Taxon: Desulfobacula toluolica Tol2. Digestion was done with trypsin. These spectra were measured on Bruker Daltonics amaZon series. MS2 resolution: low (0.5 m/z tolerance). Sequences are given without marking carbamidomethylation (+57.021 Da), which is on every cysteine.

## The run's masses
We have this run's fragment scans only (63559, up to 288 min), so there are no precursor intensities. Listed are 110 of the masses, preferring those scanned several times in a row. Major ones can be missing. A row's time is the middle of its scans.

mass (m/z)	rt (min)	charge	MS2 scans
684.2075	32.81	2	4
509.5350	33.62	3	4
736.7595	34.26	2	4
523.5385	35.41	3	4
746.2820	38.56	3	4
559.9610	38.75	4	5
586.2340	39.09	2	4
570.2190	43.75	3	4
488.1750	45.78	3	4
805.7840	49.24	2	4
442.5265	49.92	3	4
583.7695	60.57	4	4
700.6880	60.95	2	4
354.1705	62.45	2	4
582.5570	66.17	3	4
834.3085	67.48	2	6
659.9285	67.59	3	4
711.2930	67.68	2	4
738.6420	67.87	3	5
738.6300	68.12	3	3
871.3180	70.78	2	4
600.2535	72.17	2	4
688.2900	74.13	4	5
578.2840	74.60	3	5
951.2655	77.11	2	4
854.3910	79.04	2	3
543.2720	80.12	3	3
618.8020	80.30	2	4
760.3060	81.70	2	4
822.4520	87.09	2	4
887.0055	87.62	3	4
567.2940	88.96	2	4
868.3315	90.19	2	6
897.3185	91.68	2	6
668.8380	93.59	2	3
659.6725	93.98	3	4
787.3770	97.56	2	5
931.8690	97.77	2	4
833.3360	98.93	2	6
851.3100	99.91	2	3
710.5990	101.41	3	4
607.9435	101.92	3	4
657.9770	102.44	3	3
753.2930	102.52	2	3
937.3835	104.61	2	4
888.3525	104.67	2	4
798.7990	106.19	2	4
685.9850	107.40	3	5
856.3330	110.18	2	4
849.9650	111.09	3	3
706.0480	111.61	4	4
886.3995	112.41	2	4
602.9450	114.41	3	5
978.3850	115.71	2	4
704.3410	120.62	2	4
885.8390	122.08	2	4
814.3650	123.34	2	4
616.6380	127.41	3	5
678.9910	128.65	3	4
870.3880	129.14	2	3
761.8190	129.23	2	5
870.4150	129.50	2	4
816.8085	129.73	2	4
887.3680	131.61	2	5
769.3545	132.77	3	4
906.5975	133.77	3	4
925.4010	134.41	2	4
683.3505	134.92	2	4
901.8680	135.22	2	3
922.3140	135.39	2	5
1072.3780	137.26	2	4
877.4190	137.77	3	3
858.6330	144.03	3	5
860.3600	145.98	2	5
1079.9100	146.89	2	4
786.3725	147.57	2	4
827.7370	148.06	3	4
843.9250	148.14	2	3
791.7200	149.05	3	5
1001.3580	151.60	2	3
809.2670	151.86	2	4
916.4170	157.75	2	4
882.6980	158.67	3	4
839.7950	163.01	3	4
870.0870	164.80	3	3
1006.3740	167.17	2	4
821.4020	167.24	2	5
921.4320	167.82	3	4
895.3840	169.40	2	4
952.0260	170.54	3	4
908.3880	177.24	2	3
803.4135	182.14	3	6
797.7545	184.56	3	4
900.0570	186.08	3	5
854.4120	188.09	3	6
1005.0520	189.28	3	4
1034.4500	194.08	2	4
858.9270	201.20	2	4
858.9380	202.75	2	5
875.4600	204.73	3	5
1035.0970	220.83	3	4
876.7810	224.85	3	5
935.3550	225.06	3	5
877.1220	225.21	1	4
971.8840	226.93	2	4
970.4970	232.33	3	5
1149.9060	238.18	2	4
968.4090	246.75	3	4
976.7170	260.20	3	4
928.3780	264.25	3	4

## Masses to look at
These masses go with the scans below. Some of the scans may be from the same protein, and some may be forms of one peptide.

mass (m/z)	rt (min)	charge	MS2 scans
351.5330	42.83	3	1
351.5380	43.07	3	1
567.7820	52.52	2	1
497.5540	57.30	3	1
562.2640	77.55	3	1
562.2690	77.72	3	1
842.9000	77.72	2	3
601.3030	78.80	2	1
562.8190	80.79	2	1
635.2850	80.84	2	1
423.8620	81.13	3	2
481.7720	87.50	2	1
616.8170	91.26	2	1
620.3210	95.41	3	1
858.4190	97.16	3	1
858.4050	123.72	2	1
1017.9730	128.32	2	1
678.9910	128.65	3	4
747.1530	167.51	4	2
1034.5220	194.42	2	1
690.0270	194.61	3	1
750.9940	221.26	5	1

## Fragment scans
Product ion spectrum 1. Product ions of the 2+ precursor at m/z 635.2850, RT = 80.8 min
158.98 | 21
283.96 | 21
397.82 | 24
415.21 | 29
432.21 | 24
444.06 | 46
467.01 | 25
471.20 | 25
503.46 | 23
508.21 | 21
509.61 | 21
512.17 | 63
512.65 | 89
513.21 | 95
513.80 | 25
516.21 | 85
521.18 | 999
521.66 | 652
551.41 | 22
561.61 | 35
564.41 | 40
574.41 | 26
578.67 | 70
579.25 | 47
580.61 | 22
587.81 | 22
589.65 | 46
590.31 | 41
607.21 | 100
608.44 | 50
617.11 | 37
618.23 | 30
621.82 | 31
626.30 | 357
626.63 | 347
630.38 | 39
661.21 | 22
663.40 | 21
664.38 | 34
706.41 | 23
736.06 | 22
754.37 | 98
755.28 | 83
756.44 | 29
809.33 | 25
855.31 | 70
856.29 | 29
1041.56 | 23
Possible sequences:
  IDWTFYCHK [near certain]
Protein: sulfate adenylyltransferase (sat2, K0NRF4)
Ions assigned:
444.06	y3
607.21	y4
754.37	y5
855.31	y6
1041.56	y7
521.18	y7++
578.67	y8++
415.21	b3
516.21	b4
663.40	b5
512.65	y7-H2O++ or y7-NH3++
626.30	precursor-H2O++
158.98	Imm-W
856.29	y6 iso1

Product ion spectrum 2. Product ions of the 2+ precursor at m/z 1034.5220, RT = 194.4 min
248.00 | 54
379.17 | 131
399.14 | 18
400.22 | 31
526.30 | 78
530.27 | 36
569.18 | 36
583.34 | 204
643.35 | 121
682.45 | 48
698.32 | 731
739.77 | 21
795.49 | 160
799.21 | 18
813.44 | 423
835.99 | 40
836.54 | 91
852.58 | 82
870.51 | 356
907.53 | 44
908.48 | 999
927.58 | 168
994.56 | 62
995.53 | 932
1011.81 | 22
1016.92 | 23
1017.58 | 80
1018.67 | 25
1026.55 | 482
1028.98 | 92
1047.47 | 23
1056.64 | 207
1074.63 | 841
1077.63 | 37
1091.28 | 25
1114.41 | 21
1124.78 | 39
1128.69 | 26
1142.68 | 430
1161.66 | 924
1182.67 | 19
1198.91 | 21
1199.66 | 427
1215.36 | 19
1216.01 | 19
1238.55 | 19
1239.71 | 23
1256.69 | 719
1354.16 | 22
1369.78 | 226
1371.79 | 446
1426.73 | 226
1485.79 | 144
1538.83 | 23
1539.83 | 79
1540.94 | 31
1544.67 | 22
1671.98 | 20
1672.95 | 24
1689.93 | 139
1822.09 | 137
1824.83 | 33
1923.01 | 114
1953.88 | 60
Possible sequences:
  GDLIMLGIGGFSPLNGFMTK [near certain]
Protein: sulfate adenylyltransferase (sat2, K0NRF4)
Ions assigned:
379.17	y3
526.30	y4
583.34	y5
907.53	y8
994.56	y9
1538.83	y15
530.27	b5
643.35	b6
813.44	b8
870.51	b9
927.58	b10
1074.63	b11
1161.66	b12
1371.79	b14
1485.79	b15
1689.93	b17
1238.55	y12-NH3
682.45	b7-H2O
795.49	b8-H2O
852.58	b9-H2O
1056.64	b11-H2O
1671.98	b17-H2O
1672.95	b17-NH3

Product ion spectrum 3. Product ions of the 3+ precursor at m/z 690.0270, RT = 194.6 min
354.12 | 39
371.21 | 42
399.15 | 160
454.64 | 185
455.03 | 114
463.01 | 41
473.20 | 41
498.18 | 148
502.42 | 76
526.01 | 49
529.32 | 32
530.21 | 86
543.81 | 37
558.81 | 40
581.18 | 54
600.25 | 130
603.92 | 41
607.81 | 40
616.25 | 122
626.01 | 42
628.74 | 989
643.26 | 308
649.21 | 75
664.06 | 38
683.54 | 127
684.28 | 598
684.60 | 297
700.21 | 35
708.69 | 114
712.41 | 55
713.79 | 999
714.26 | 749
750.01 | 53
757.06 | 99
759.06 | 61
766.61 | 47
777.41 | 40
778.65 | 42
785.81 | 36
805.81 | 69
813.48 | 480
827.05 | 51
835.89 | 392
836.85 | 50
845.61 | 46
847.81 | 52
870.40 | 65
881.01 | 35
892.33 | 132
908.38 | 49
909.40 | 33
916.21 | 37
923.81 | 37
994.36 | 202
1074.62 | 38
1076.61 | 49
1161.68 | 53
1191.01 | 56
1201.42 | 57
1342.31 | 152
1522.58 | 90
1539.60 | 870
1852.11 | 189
The same neutral mass as scan 2, at another charge and at about the same time. The peaks in common include scan 2's b5, b6, b8, b9, b11, b12 and y9.
Possible sequences:
  GDLIMLGIGGFSPLNGFMTK [near certain]
Protein: sulfate adenylyltransferase (sat2, K0NRF4)
Ions assigned:
454.64	y8++
994.36	y9
498.18	y9++
600.25	y11++
628.74	y12++
713.79	y14++
835.89	y16++
892.33	y17++
399.15	b4
530.21	b5
643.26	b6
700.21	b7
813.48	b8
870.40	b9
1074.62	b11
1161.68	b12
581.18	b12++
845.61	b17++
455.03	b10-H2O++
371.21	a4
684.28	precursor-H2O+++

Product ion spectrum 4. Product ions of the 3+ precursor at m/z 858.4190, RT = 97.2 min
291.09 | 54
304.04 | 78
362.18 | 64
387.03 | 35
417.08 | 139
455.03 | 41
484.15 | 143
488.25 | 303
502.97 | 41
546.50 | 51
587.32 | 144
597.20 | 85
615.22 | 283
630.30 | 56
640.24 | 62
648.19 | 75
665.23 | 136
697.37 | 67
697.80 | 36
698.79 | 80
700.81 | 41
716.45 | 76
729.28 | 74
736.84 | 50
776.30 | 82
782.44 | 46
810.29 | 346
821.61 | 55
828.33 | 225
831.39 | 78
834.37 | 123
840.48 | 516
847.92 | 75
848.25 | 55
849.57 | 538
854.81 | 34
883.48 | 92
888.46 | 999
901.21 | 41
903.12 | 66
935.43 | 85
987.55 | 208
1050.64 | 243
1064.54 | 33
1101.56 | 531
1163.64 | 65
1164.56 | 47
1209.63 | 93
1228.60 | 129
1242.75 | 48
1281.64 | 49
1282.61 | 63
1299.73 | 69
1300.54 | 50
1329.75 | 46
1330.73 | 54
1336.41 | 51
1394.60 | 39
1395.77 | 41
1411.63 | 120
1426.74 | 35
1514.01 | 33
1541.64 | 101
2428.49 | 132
Possible sequences:
  PVM(ox)LDASKEDAADINVGDEVALER [likely]
  P(ox)VMLDASKEDAADINVGDEVALER [long shot]
The site of the modification is ambiguous.
Protein: sulfate adenylyltransferase (sat2, K0NRF4)
Ions assigned, assuming the first:
304.04	y2
417.08	y3
488.25	y4
587.32	y5
716.45	y6
831.39	y7
888.46	y8
987.55	y9
1101.56	y10
1329.75	y12
665.23	y12++
700.81	y13++
849.57	y16-H2O++
840.48	b8-H2O
834.37	b16-H2O++
615.22	y17+++ or a6

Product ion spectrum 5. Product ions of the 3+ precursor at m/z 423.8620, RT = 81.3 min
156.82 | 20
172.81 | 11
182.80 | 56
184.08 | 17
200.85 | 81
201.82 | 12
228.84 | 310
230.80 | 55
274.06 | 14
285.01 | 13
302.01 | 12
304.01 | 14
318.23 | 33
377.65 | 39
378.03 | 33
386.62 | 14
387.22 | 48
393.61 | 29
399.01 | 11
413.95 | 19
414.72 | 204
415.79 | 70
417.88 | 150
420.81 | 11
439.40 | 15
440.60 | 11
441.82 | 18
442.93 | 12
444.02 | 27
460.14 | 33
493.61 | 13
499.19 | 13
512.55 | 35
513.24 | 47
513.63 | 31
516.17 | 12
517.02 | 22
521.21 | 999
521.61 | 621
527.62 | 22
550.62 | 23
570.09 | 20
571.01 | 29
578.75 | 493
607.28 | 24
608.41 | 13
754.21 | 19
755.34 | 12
Same neutral mass as scan 1, at another charge and at about the same time. Shared peaks include that scan's b3, y3, y4, y7++ and y8++.
Possible sequences:
  IDWTFYCHK [near certain]
Protein: sulfate adenylyltransferase (sat2, K0NRF4)
Ions assigned:
444.02	y3
607.28	y4
377.65	y5++
521.21	y7++
578.75	y8++
228.84	b2
414.72	b3
200.85	a2
417.88	precursor-H2O+++
415.79	b3 iso1

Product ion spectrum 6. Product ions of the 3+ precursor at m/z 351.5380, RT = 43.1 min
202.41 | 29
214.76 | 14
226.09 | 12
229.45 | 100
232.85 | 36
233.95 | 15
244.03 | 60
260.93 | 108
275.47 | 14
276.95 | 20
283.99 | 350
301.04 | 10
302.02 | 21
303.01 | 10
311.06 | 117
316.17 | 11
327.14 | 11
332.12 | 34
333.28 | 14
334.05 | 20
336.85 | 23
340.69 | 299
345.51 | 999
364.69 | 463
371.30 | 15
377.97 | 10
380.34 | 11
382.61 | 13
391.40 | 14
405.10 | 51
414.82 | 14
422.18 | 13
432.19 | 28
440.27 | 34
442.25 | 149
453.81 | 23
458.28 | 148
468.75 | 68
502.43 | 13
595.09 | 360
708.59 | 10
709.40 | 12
Possible sequences:
  FKGVYLTPK [near certain]
Protein: sulfate adenylyltransferase (sat2, K0NRF4)
Ions assigned:
244.03	y2
458.28	y4
229.45	y4++
311.06	y5++
432.19	b4
595.09	b5
405.10	b7++
440.27	y4-H2O
345.51	precursor-H2O+++

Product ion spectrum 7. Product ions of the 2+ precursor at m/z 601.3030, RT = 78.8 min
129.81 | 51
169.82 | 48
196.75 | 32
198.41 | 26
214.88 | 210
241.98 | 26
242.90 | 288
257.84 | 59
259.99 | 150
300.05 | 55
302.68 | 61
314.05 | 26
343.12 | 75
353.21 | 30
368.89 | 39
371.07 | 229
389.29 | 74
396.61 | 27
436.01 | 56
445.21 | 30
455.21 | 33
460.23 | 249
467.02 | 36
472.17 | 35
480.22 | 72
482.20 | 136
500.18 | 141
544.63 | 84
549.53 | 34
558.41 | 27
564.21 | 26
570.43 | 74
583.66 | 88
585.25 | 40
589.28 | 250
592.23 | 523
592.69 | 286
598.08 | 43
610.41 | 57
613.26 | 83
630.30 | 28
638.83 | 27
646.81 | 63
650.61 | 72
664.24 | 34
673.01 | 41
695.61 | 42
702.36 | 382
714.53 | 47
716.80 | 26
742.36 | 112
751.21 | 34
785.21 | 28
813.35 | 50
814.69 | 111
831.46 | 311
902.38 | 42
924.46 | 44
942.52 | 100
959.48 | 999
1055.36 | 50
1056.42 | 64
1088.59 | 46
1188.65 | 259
Possible sequences:
  LEGAELEAELK [near certain]
Protein: sulfate adenylyltransferase (sat2, K0NRF4)
Ions assigned:
259.99	y2
389.29	y3
460.23	y4
589.28	y5
702.36	y6
831.46	y7
902.38	y8
959.48	y9
480.22	y9++
1088.59	y10
544.63	y10++
242.90	b2
300.05	b3
371.07	b4
500.18	b5
613.26	b6
742.36	b7
1055.36	b10
353.21	b4-H2O
482.20	b5-H2O
924.46	b9-H2O
343.12	a4
472.17	a5
585.25	a6
942.52	b9 or y9-NH3
592.23	precursor-H2O++

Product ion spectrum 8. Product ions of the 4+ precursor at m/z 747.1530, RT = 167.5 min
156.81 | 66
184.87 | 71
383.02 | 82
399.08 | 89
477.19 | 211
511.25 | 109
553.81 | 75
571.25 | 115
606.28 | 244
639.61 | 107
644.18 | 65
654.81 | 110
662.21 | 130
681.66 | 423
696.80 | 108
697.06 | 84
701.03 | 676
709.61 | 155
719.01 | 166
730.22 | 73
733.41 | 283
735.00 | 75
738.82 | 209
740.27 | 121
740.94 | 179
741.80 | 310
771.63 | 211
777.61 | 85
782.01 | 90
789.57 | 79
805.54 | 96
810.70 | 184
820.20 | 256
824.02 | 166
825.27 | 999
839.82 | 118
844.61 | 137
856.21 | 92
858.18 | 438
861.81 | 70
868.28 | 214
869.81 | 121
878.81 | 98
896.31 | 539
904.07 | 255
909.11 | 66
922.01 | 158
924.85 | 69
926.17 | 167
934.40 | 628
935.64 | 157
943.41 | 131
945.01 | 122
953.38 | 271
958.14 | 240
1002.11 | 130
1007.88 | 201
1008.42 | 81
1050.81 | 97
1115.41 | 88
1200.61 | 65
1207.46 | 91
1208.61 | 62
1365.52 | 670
Possible sequences:
  IALDVCDGVLIHSLIGNLKPGDIPAEVR isolated at M+1 [very likely]
  IALDVCDGVLIHSLIGN(deam)LKPGDIPAEVR [long shot]
The 1 Da shift has two readings: isotope or deamidation.
Protein: sulfate adenylyltransferase (sat2, K0NRF4)
Ions assigned, assuming the first:
571.25	y5
953.38	y9
477.19	y9++
654.81	y12++
1365.52	y13
740.27	y14++
839.82	y16++
606.28	y17+++
681.66	y19+++
825.27	y23+++
858.18	y24+++
934.40	y26+++
958.14	y27+++
943.41	b9
810.70	b15++
896.31	b17++
861.81	b25+++

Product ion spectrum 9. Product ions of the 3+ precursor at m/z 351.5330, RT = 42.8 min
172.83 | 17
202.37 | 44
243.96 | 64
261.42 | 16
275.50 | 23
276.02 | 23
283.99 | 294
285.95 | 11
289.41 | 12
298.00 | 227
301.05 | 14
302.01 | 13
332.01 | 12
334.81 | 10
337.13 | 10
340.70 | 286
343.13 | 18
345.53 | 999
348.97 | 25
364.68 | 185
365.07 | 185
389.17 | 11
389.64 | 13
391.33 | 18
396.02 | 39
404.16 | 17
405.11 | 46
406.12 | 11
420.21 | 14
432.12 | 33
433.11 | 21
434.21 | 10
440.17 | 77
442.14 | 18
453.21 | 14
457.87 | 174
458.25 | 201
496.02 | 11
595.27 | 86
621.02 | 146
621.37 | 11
The same precursor as scan 6 and at about the same time. Recurring here: that scan's b4, b5, b7++, y2 and y4.
Possible sequences:
  FKGVYLTPK [near certain]
Protein: sulfate adenylyltransferase (sat2, K0NRF4)
Ions assigned:
243.96	y2
458.25	y4
621.02	y5
276.02	b2
432.12	b4
595.27	b5
298.00	b5++
405.11	b7++
440.17	y4-H2O
345.53	precursor-H2O+++

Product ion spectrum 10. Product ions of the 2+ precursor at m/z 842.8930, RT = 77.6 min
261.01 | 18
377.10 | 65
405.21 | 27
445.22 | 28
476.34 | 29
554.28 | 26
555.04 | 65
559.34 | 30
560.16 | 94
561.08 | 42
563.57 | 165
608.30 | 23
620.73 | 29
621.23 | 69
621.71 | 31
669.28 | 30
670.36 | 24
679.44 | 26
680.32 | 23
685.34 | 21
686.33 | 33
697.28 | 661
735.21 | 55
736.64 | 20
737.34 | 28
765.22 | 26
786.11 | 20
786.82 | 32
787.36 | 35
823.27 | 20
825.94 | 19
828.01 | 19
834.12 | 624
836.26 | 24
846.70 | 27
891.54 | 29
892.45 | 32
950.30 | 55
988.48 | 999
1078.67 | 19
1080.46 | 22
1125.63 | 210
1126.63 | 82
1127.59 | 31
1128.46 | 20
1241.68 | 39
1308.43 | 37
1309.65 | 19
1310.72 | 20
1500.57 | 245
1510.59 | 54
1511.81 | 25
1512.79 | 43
Possible sequences:
  IAMEDHPGVQMVMAR [near certain]
Protein: sulfate adenylyltransferase (sat2, K0NRF4)
Ions assigned:
377.10	y3
476.34	y4
735.21	y6
891.54	y8
988.48	y9
1125.63	y10
563.57	y10++
620.73	y11++
685.34	y12++
1500.57	y13
445.22	b4
560.16	b5
697.28	b6
950.30	b9
1308.43	b12
1510.59	b14
669.28	a6
823.27	a8
561.08	b5 iso1
1126.63	y10 iso1

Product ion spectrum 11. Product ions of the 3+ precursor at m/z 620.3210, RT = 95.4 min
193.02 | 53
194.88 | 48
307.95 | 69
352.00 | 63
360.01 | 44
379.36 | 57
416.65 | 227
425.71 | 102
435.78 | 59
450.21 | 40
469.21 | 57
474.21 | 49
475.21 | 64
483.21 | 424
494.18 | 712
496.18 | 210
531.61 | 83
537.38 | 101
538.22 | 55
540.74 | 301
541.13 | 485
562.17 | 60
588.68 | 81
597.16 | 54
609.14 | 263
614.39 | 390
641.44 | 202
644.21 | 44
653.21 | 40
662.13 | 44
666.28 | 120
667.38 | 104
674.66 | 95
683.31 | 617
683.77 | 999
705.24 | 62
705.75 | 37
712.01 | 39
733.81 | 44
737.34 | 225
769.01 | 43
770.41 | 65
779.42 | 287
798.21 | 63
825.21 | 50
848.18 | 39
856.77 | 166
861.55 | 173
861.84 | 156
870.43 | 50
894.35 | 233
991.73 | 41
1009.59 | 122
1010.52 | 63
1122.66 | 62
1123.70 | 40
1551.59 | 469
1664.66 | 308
Possible sequences:
  HGIADDKLDDLESFGVK [near certain]
Protein: FadF: predicted uncharacterized protein fadF (fadF, K0NHE5)
Ions assigned:
450.21	y4
537.38	y5
666.28	y6
779.42	y7
894.35	y8
1009.59	y9
1122.66	y10
683.77	y12++
1551.59	y14
1664.66	y15
861.55	y16++
194.88	b2
307.95	b3
379.36	b4
494.18	b5
609.14	b6
737.34	b7
425.71	b8++
483.21	b9++
541.13	b10++
597.16	b11++
662.13	b12++
705.24	b13++
856.77	b16++
496.18	y9-H2O++
416.65	b8-H2O++
474.21	b9-H2O++
531.61	b10-H2O++
588.68	b11-NH3++ or b11-H2O++
674.66	y12-H2O++ or y12-NH3++
614.39	precursor-H2O+++
1010.52	y9 iso1
1123.70	y10 iso1

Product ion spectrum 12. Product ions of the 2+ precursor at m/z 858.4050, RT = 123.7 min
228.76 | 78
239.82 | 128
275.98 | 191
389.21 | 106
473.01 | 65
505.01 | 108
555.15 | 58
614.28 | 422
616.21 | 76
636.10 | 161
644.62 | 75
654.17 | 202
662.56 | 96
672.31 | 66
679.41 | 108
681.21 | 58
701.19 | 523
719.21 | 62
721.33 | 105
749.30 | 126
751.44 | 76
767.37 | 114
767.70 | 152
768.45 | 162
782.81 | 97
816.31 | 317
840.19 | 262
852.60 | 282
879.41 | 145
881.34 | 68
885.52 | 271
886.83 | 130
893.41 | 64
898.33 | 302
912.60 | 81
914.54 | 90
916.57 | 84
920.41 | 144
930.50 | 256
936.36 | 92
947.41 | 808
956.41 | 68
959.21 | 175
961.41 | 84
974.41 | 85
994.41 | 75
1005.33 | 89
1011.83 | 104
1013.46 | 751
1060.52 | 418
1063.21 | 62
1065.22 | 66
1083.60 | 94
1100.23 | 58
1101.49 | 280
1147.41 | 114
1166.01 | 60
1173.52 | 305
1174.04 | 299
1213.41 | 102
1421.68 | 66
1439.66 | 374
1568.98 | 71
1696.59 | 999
Possible sequences:
  EFDYVIMDSPAGIEK isolated at M+2 [near certain]
Protein: Septum site-determining protein MinD (minD, K0NSV3)
Ions assigned:
275.98	y2
389.21	y3
614.28	y6
701.19	y7
816.31	y8
947.41	y9
1060.52	y10
719.21	y13++
555.15	b4
654.17	b5
767.37	b6
898.33	b7
1013.46	b8
636.10	b5-H2O
749.30	b6-H2O
881.34	b7-NH3

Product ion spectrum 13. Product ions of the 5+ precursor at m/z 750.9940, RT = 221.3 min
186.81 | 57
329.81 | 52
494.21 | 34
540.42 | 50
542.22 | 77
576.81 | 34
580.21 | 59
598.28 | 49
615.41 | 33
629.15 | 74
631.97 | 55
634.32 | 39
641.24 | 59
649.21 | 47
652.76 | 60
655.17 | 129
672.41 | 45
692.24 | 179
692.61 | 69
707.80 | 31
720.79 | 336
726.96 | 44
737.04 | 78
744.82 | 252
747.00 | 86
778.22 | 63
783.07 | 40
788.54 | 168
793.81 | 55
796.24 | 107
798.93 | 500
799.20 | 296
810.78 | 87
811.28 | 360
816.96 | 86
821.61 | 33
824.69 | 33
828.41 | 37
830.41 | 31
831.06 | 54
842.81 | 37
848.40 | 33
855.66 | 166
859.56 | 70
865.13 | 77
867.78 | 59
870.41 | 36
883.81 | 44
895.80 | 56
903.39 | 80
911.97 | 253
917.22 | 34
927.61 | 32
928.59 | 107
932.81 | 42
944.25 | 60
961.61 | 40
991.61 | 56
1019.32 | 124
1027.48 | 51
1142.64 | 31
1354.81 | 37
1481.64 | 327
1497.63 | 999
Possible sequences: unassigned

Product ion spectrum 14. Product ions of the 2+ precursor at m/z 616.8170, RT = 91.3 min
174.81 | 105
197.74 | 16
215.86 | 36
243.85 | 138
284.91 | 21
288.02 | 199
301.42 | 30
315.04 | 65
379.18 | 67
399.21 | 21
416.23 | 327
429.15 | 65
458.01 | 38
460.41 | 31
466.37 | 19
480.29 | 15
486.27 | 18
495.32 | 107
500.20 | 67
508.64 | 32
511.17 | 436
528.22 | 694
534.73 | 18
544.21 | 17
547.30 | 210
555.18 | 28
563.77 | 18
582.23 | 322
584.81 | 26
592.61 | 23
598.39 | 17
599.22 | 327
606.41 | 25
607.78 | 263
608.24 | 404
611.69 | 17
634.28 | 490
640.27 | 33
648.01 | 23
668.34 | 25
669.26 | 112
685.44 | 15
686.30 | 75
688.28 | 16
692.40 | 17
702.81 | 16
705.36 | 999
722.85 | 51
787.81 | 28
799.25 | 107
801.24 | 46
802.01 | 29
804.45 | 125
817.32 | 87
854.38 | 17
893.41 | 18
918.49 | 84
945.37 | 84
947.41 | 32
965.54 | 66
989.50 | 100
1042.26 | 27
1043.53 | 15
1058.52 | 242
Possible sequences:
  GWANVASMQLR [near certain]
Protein: sulfate adenylyltransferase (sat2, K0NRF4)
Ions assigned:
288.02	y2
416.23	y3
547.30	y4
634.28	y5
705.36	y6
804.45	y7
918.49	y8
989.50	y9
495.32	y9++
315.04	b3
429.15	b4
528.22	b5
599.22	b6
686.30	b7
817.32	b8
945.37	b9
1058.52	b10
399.21	y3-NH3
511.17	b5-NH3
582.23	b6-NH3
668.34	b7-H2O
669.26	b7-NH3
799.25	b8-H2O
500.20	a5
608.24	precursor-H2O++

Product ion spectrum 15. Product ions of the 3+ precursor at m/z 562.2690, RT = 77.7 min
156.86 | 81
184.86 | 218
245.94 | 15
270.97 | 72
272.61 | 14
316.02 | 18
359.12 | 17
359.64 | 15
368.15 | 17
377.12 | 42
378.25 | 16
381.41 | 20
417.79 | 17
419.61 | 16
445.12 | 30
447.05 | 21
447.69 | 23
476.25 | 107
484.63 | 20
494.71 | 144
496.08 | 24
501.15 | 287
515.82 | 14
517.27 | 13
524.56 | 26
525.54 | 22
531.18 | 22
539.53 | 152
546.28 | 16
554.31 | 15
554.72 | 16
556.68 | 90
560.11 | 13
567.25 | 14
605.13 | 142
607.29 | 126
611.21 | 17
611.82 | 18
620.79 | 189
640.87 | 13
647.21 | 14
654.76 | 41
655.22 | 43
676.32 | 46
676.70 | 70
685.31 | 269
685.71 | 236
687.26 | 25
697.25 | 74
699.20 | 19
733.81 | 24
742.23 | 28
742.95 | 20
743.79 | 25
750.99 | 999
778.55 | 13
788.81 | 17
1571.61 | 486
Same neutral mass as scan 10, in a different charge state and at about the same time. Shared peaks include that scan's b4, b6, y3, y4, y11++ and y12++.
Possible sequences:
  IAMEDHPGVQMVMAR [near certain]
Protein: sulfate adenylyltransferase (sat2, K0NRF4)
Ions assigned:
377.12	y3
476.25	y4
607.29	y5
494.71	y9++
620.79	y11++
685.31	y12++
750.99	y13++
501.15	y13+++
1571.61	y14
524.56	y14+++
445.12	b4
697.25	b6
539.53	b10++
605.13	b11++
655.22	b12++
676.32	y12-H2O++

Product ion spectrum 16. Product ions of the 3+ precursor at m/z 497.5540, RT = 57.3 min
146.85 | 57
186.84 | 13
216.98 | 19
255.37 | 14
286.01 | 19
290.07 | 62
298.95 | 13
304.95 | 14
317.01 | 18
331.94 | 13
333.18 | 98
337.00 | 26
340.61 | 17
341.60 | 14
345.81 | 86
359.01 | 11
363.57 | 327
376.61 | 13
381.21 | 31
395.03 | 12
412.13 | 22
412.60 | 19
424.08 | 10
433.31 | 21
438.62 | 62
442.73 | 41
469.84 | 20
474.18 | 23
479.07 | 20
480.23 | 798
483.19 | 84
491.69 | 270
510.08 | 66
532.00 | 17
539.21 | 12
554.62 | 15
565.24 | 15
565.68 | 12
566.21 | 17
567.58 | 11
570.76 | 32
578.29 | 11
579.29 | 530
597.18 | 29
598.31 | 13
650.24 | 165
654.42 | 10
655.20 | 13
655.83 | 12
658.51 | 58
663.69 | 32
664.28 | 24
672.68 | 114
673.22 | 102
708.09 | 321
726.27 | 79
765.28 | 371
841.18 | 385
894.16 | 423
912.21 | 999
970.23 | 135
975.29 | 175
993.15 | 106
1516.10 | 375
Possible sequences:
  GHGEESEDAVFWK [near certain]
Protein: sulfate adenylyltransferase (sat2, K0NRF4)
Ions assigned:
146.85	y1
333.18	y2
480.23	y3
579.29	y4
650.24	y5
765.28	y6
894.16	y7
381.21	b4
510.08	b5
597.18	b6
726.27	b7
363.57	b7++
841.18	b8
912.21	b9
672.68	b12++
438.62	y7-H2O++
412.13	b8-H2O++
993.15	b10-H2O
570.76	b11-H2O++
663.69	b12-H2O++
708.09	b7-H2O or y12-H2O++
598.31	b6 iso1

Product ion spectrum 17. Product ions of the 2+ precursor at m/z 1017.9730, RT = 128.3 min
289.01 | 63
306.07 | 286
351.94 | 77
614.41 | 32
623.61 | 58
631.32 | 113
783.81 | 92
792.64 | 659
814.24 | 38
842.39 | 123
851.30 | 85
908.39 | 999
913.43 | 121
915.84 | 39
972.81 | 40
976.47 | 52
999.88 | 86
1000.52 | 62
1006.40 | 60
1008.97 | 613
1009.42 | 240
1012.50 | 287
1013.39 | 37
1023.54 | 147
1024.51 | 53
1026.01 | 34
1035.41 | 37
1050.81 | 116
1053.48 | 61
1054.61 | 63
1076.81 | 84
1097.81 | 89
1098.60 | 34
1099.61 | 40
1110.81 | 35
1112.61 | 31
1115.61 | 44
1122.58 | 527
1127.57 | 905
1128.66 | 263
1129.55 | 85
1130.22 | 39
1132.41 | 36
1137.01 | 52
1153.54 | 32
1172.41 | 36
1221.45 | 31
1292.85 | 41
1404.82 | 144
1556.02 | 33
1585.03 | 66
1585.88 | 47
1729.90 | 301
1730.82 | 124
Possible sequences:
  GFFVPEHVVN(deam)GGYPLDMR [near certain]
Protein: sulfate adenylyltransferase (sat2, K0NRF4)
Ions assigned:
306.07	y2
631.32	y5
851.30	y7
908.39	y8
1023.54	y9
1122.58	y10
1221.45	y11
792.64	y14++
842.39	y15++
814.24	b7
913.43	b8
1012.50	b9
1127.57	b10
1404.82	b13
1729.90	b16
289.01	y2-NH3
614.41	y5-NH3
1006.40	y9-NH3
783.81	y14-H2O++
1099.61	a10
1008.97	precursor-H2O++
1013.39	b9 iso1
1024.51	y9 iso1
1128.66	b10 iso1
1730.82	b16 iso1

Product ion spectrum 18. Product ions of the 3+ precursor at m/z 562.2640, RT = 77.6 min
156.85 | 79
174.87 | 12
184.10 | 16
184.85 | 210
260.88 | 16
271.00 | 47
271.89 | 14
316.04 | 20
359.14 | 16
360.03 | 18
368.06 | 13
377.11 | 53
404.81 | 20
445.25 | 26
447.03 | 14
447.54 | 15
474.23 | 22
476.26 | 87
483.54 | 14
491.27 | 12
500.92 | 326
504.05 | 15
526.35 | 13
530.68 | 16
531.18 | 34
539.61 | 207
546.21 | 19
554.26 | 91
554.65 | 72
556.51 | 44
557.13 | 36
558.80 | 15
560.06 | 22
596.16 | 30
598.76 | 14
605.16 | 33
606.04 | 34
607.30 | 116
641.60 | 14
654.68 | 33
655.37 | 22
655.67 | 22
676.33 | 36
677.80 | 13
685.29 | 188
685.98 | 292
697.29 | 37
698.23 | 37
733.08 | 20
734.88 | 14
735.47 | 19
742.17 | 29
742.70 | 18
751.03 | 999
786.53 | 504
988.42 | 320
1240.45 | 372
Same neutral mass as scan 10, at another charge and at about the same time. Shared peaks include that scan's b4, b5, b6, y3, y4, y9 and y12++.
Possible sequences:
  IAMEDHPGVQMVMAR [near certain]
Protein: sulfate adenylyltransferase (sat2, K0NRF4)
Ions assigned:
377.11	y3
476.26	y4
607.30	y5
988.42	y9
1240.45	y11
685.29	y12++
751.03	y13++
500.92	y13+++
786.53	y14++
184.85	b2
445.25	b4
560.06	b5
697.29	b6
539.61	b10++
605.16	b11++
654.68	b12++
554.26	y10-H2O++
676.33	y12-H2O++
596.16	b11-H2O++
556.51	precursor-H2O+++

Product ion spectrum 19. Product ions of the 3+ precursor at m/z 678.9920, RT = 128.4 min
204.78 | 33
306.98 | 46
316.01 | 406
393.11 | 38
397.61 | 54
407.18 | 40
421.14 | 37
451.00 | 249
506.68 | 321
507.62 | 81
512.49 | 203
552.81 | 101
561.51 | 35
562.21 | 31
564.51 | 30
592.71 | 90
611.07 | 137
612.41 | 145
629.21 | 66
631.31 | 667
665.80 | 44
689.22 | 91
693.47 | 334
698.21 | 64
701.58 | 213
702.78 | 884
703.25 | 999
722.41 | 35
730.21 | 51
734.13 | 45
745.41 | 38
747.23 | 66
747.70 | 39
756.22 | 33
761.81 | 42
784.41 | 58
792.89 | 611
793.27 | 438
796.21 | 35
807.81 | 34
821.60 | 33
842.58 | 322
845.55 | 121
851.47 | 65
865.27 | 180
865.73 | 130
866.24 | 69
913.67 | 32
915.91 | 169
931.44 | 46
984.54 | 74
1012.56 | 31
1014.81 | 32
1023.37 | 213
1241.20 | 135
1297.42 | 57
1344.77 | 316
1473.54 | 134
Same neutral mass as scan 17, in a different charge state and at about the same time. Recurring here: that scan's b9, y5, y7, y9, y14++ and y15++.
Possible sequences:
  GFFVPEHVVN(deam)GGYPLDMR [near certain]
Protein: sulfate adenylyltransferase (sat2, K0NRF4)
Ions assigned:
421.14	y3
631.31	y5
316.01	y5++
397.61	y6++
851.47	y7
1023.37	y9
512.49	y9++
561.51	y10++
792.89	y14++
842.58	y15++
915.91	y16++
204.78	b2
451.00	b4
1012.56	b9
506.68	b9++
592.71	b11++
1241.20	b12
703.25	b13++
807.81	b15++
865.27	b16++
552.81	y10-H2O++
796.21	b7-H2O
612.41	b12-H2O++
611.07	y11++ or y16+++

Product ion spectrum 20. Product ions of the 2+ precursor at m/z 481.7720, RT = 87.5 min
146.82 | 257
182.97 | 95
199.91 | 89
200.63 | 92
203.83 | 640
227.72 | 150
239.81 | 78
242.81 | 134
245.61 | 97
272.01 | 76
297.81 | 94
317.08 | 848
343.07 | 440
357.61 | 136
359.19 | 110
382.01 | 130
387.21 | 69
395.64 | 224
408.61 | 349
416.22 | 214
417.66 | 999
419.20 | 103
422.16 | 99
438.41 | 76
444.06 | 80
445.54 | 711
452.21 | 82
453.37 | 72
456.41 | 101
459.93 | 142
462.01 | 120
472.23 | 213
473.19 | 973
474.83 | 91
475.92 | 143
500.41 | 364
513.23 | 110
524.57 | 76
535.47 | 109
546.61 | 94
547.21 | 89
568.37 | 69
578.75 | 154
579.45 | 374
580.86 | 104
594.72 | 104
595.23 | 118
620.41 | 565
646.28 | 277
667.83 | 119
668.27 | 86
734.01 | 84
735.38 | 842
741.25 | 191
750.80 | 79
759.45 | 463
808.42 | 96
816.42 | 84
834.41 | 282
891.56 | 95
Possible sequences:
  AGVDFGVLGK [near certain]
Protein: FadF: predicted uncharacterized protein fadF (fadF, K0NHE5)
Ions assigned:
146.82	y1
203.83	y2
317.08	y3
416.22	y4
473.19	y5
620.41	y6
735.38	y7
834.41	y8
417.66	y8++
891.56	y9
343.07	b4
547.21	b6
646.28	b7
759.45	b8
816.42	b9
472.23	b5-H2O
741.25	b8-H2O

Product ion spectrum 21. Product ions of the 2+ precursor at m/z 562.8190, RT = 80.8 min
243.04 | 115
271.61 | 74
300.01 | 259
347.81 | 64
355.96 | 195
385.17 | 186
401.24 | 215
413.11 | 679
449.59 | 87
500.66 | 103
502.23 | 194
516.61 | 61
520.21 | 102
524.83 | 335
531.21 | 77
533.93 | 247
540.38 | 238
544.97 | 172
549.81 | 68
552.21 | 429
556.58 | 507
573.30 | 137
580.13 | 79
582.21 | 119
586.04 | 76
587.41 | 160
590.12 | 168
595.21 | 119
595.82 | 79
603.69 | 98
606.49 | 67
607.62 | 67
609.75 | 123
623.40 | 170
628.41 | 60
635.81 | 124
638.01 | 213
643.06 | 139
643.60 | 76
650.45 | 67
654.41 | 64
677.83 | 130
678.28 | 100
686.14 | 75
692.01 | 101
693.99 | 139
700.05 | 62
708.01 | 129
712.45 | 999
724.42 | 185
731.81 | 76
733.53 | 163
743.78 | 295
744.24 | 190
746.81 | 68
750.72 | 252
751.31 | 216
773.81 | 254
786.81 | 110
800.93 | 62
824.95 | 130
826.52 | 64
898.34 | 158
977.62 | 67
Possible sequences:
  IGELPLTPER [toss-up]
Protein: HcrA: 4-hydroxybenzoyl-CoA reductase (hcrA, K0N6X6), if the peptide is right
Ions assigned:
401.24	y3
502.23	y4
712.45	y6
300.01	b3
623.40	b6
724.42	b7
385.17	a4
413.11	b4 or y7++

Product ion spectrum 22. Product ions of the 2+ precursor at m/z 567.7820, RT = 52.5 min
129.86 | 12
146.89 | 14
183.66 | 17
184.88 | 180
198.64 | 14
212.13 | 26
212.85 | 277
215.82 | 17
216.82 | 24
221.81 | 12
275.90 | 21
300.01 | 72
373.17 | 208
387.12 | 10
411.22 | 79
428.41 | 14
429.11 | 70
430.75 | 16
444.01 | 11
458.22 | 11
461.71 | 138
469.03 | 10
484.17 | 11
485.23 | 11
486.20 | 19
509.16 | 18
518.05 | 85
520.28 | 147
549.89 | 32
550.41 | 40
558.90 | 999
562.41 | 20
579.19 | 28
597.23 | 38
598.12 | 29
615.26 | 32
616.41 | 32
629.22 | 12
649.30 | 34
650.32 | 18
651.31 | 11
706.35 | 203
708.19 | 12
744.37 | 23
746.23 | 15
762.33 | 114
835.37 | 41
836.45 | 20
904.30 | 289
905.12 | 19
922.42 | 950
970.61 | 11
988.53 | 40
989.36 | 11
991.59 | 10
Possible sequences:
  VLSEGEFPEK [near certain]
Protein: sulfate adenylyltransferase (sat2, K0NRF4)
Ions assigned:
373.17	y3
520.28	y4
649.30	y5
706.35	y6
835.37	y7
922.42	y8
461.71	y8++
518.05	y9++
429.11	b4
486.20	b5
615.26	b6
762.33	b7
988.53	b9
904.30	y8-H2O
411.22	b4-H2O
597.23	b6-H2O
744.37	b7-H2O
558.90	precursor-H2O++
650.32	y5 iso1
836.45	y7 iso1
905.12	y8-H2O iso1
989.36	b9 iso1

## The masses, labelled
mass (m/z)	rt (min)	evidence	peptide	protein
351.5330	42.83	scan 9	FKGVYLTPK	sat2
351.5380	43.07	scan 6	FKGVYLTPK	sat2
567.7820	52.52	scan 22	VLSEGEFPEK	sat2
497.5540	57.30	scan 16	GHGEESEDAVFWK	sat2
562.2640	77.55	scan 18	IAMEDHPGVQMVMAR	sat2
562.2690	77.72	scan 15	IAMEDHPGVQMVMAR	sat2
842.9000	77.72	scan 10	IAMEDHPGVQMVMAR	sat2
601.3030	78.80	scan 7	LEGAELEAELK	sat2
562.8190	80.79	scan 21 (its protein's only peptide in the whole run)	IGELPLTPER (uncertain)	hcrA, if the peptide is right (rests on one peptide)
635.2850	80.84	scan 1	IDWTFYCHK	sat2
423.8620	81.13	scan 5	IDWTFYCHK	sat2
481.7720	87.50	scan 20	AGVDFGVLGK	fadF
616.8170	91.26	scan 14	GWANVASMQLR	sat2
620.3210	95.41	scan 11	HGIADDKLDDLESFGVK	fadF
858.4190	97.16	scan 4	PVM(ox)LDASKEDAADINVGDEVALER (site uncertain)	sat2
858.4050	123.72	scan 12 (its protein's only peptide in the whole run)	EFDYVIMDSPAGIEK isolated at M+2	minD (rests on one peptide)
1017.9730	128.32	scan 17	GFFVPEHVVN(deam)GGYPLDMR	sat2
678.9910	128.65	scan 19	GFFVPEHVVN(deam)GGYPLDMR	sat2
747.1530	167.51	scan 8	IALDVCDGVLIHSLIGNLKPGDIPAEVR isolated at M+1	sat2
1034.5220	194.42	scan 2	GDLIMLGIGGFSPLNGFMTK	sat2
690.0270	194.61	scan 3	GDLIMLGIGGFSPLNGFMTK	sat2
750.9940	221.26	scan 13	not assigned	-

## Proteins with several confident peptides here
- Scans 1, 2, 3, 4, 5, 6, 7, 8, 9, 10, 14, 15, 16, 17, 18, 19 and 22: 11 peptides of sulfate adenylyltransferase (sat2, K0NRF4). These scans cover residues 18-28, 44-63, 84-107, 138-165, 176-194, 204-214, 227-254, 264-281 and 345-353 of its 425 residues.
- Scans 11 and 20: 2 peptides of FadF: predicted uncharacterized protein fadF (fadF, K0NHE5). These scans cover residues 274-290 and 478-487 of its 687 residues.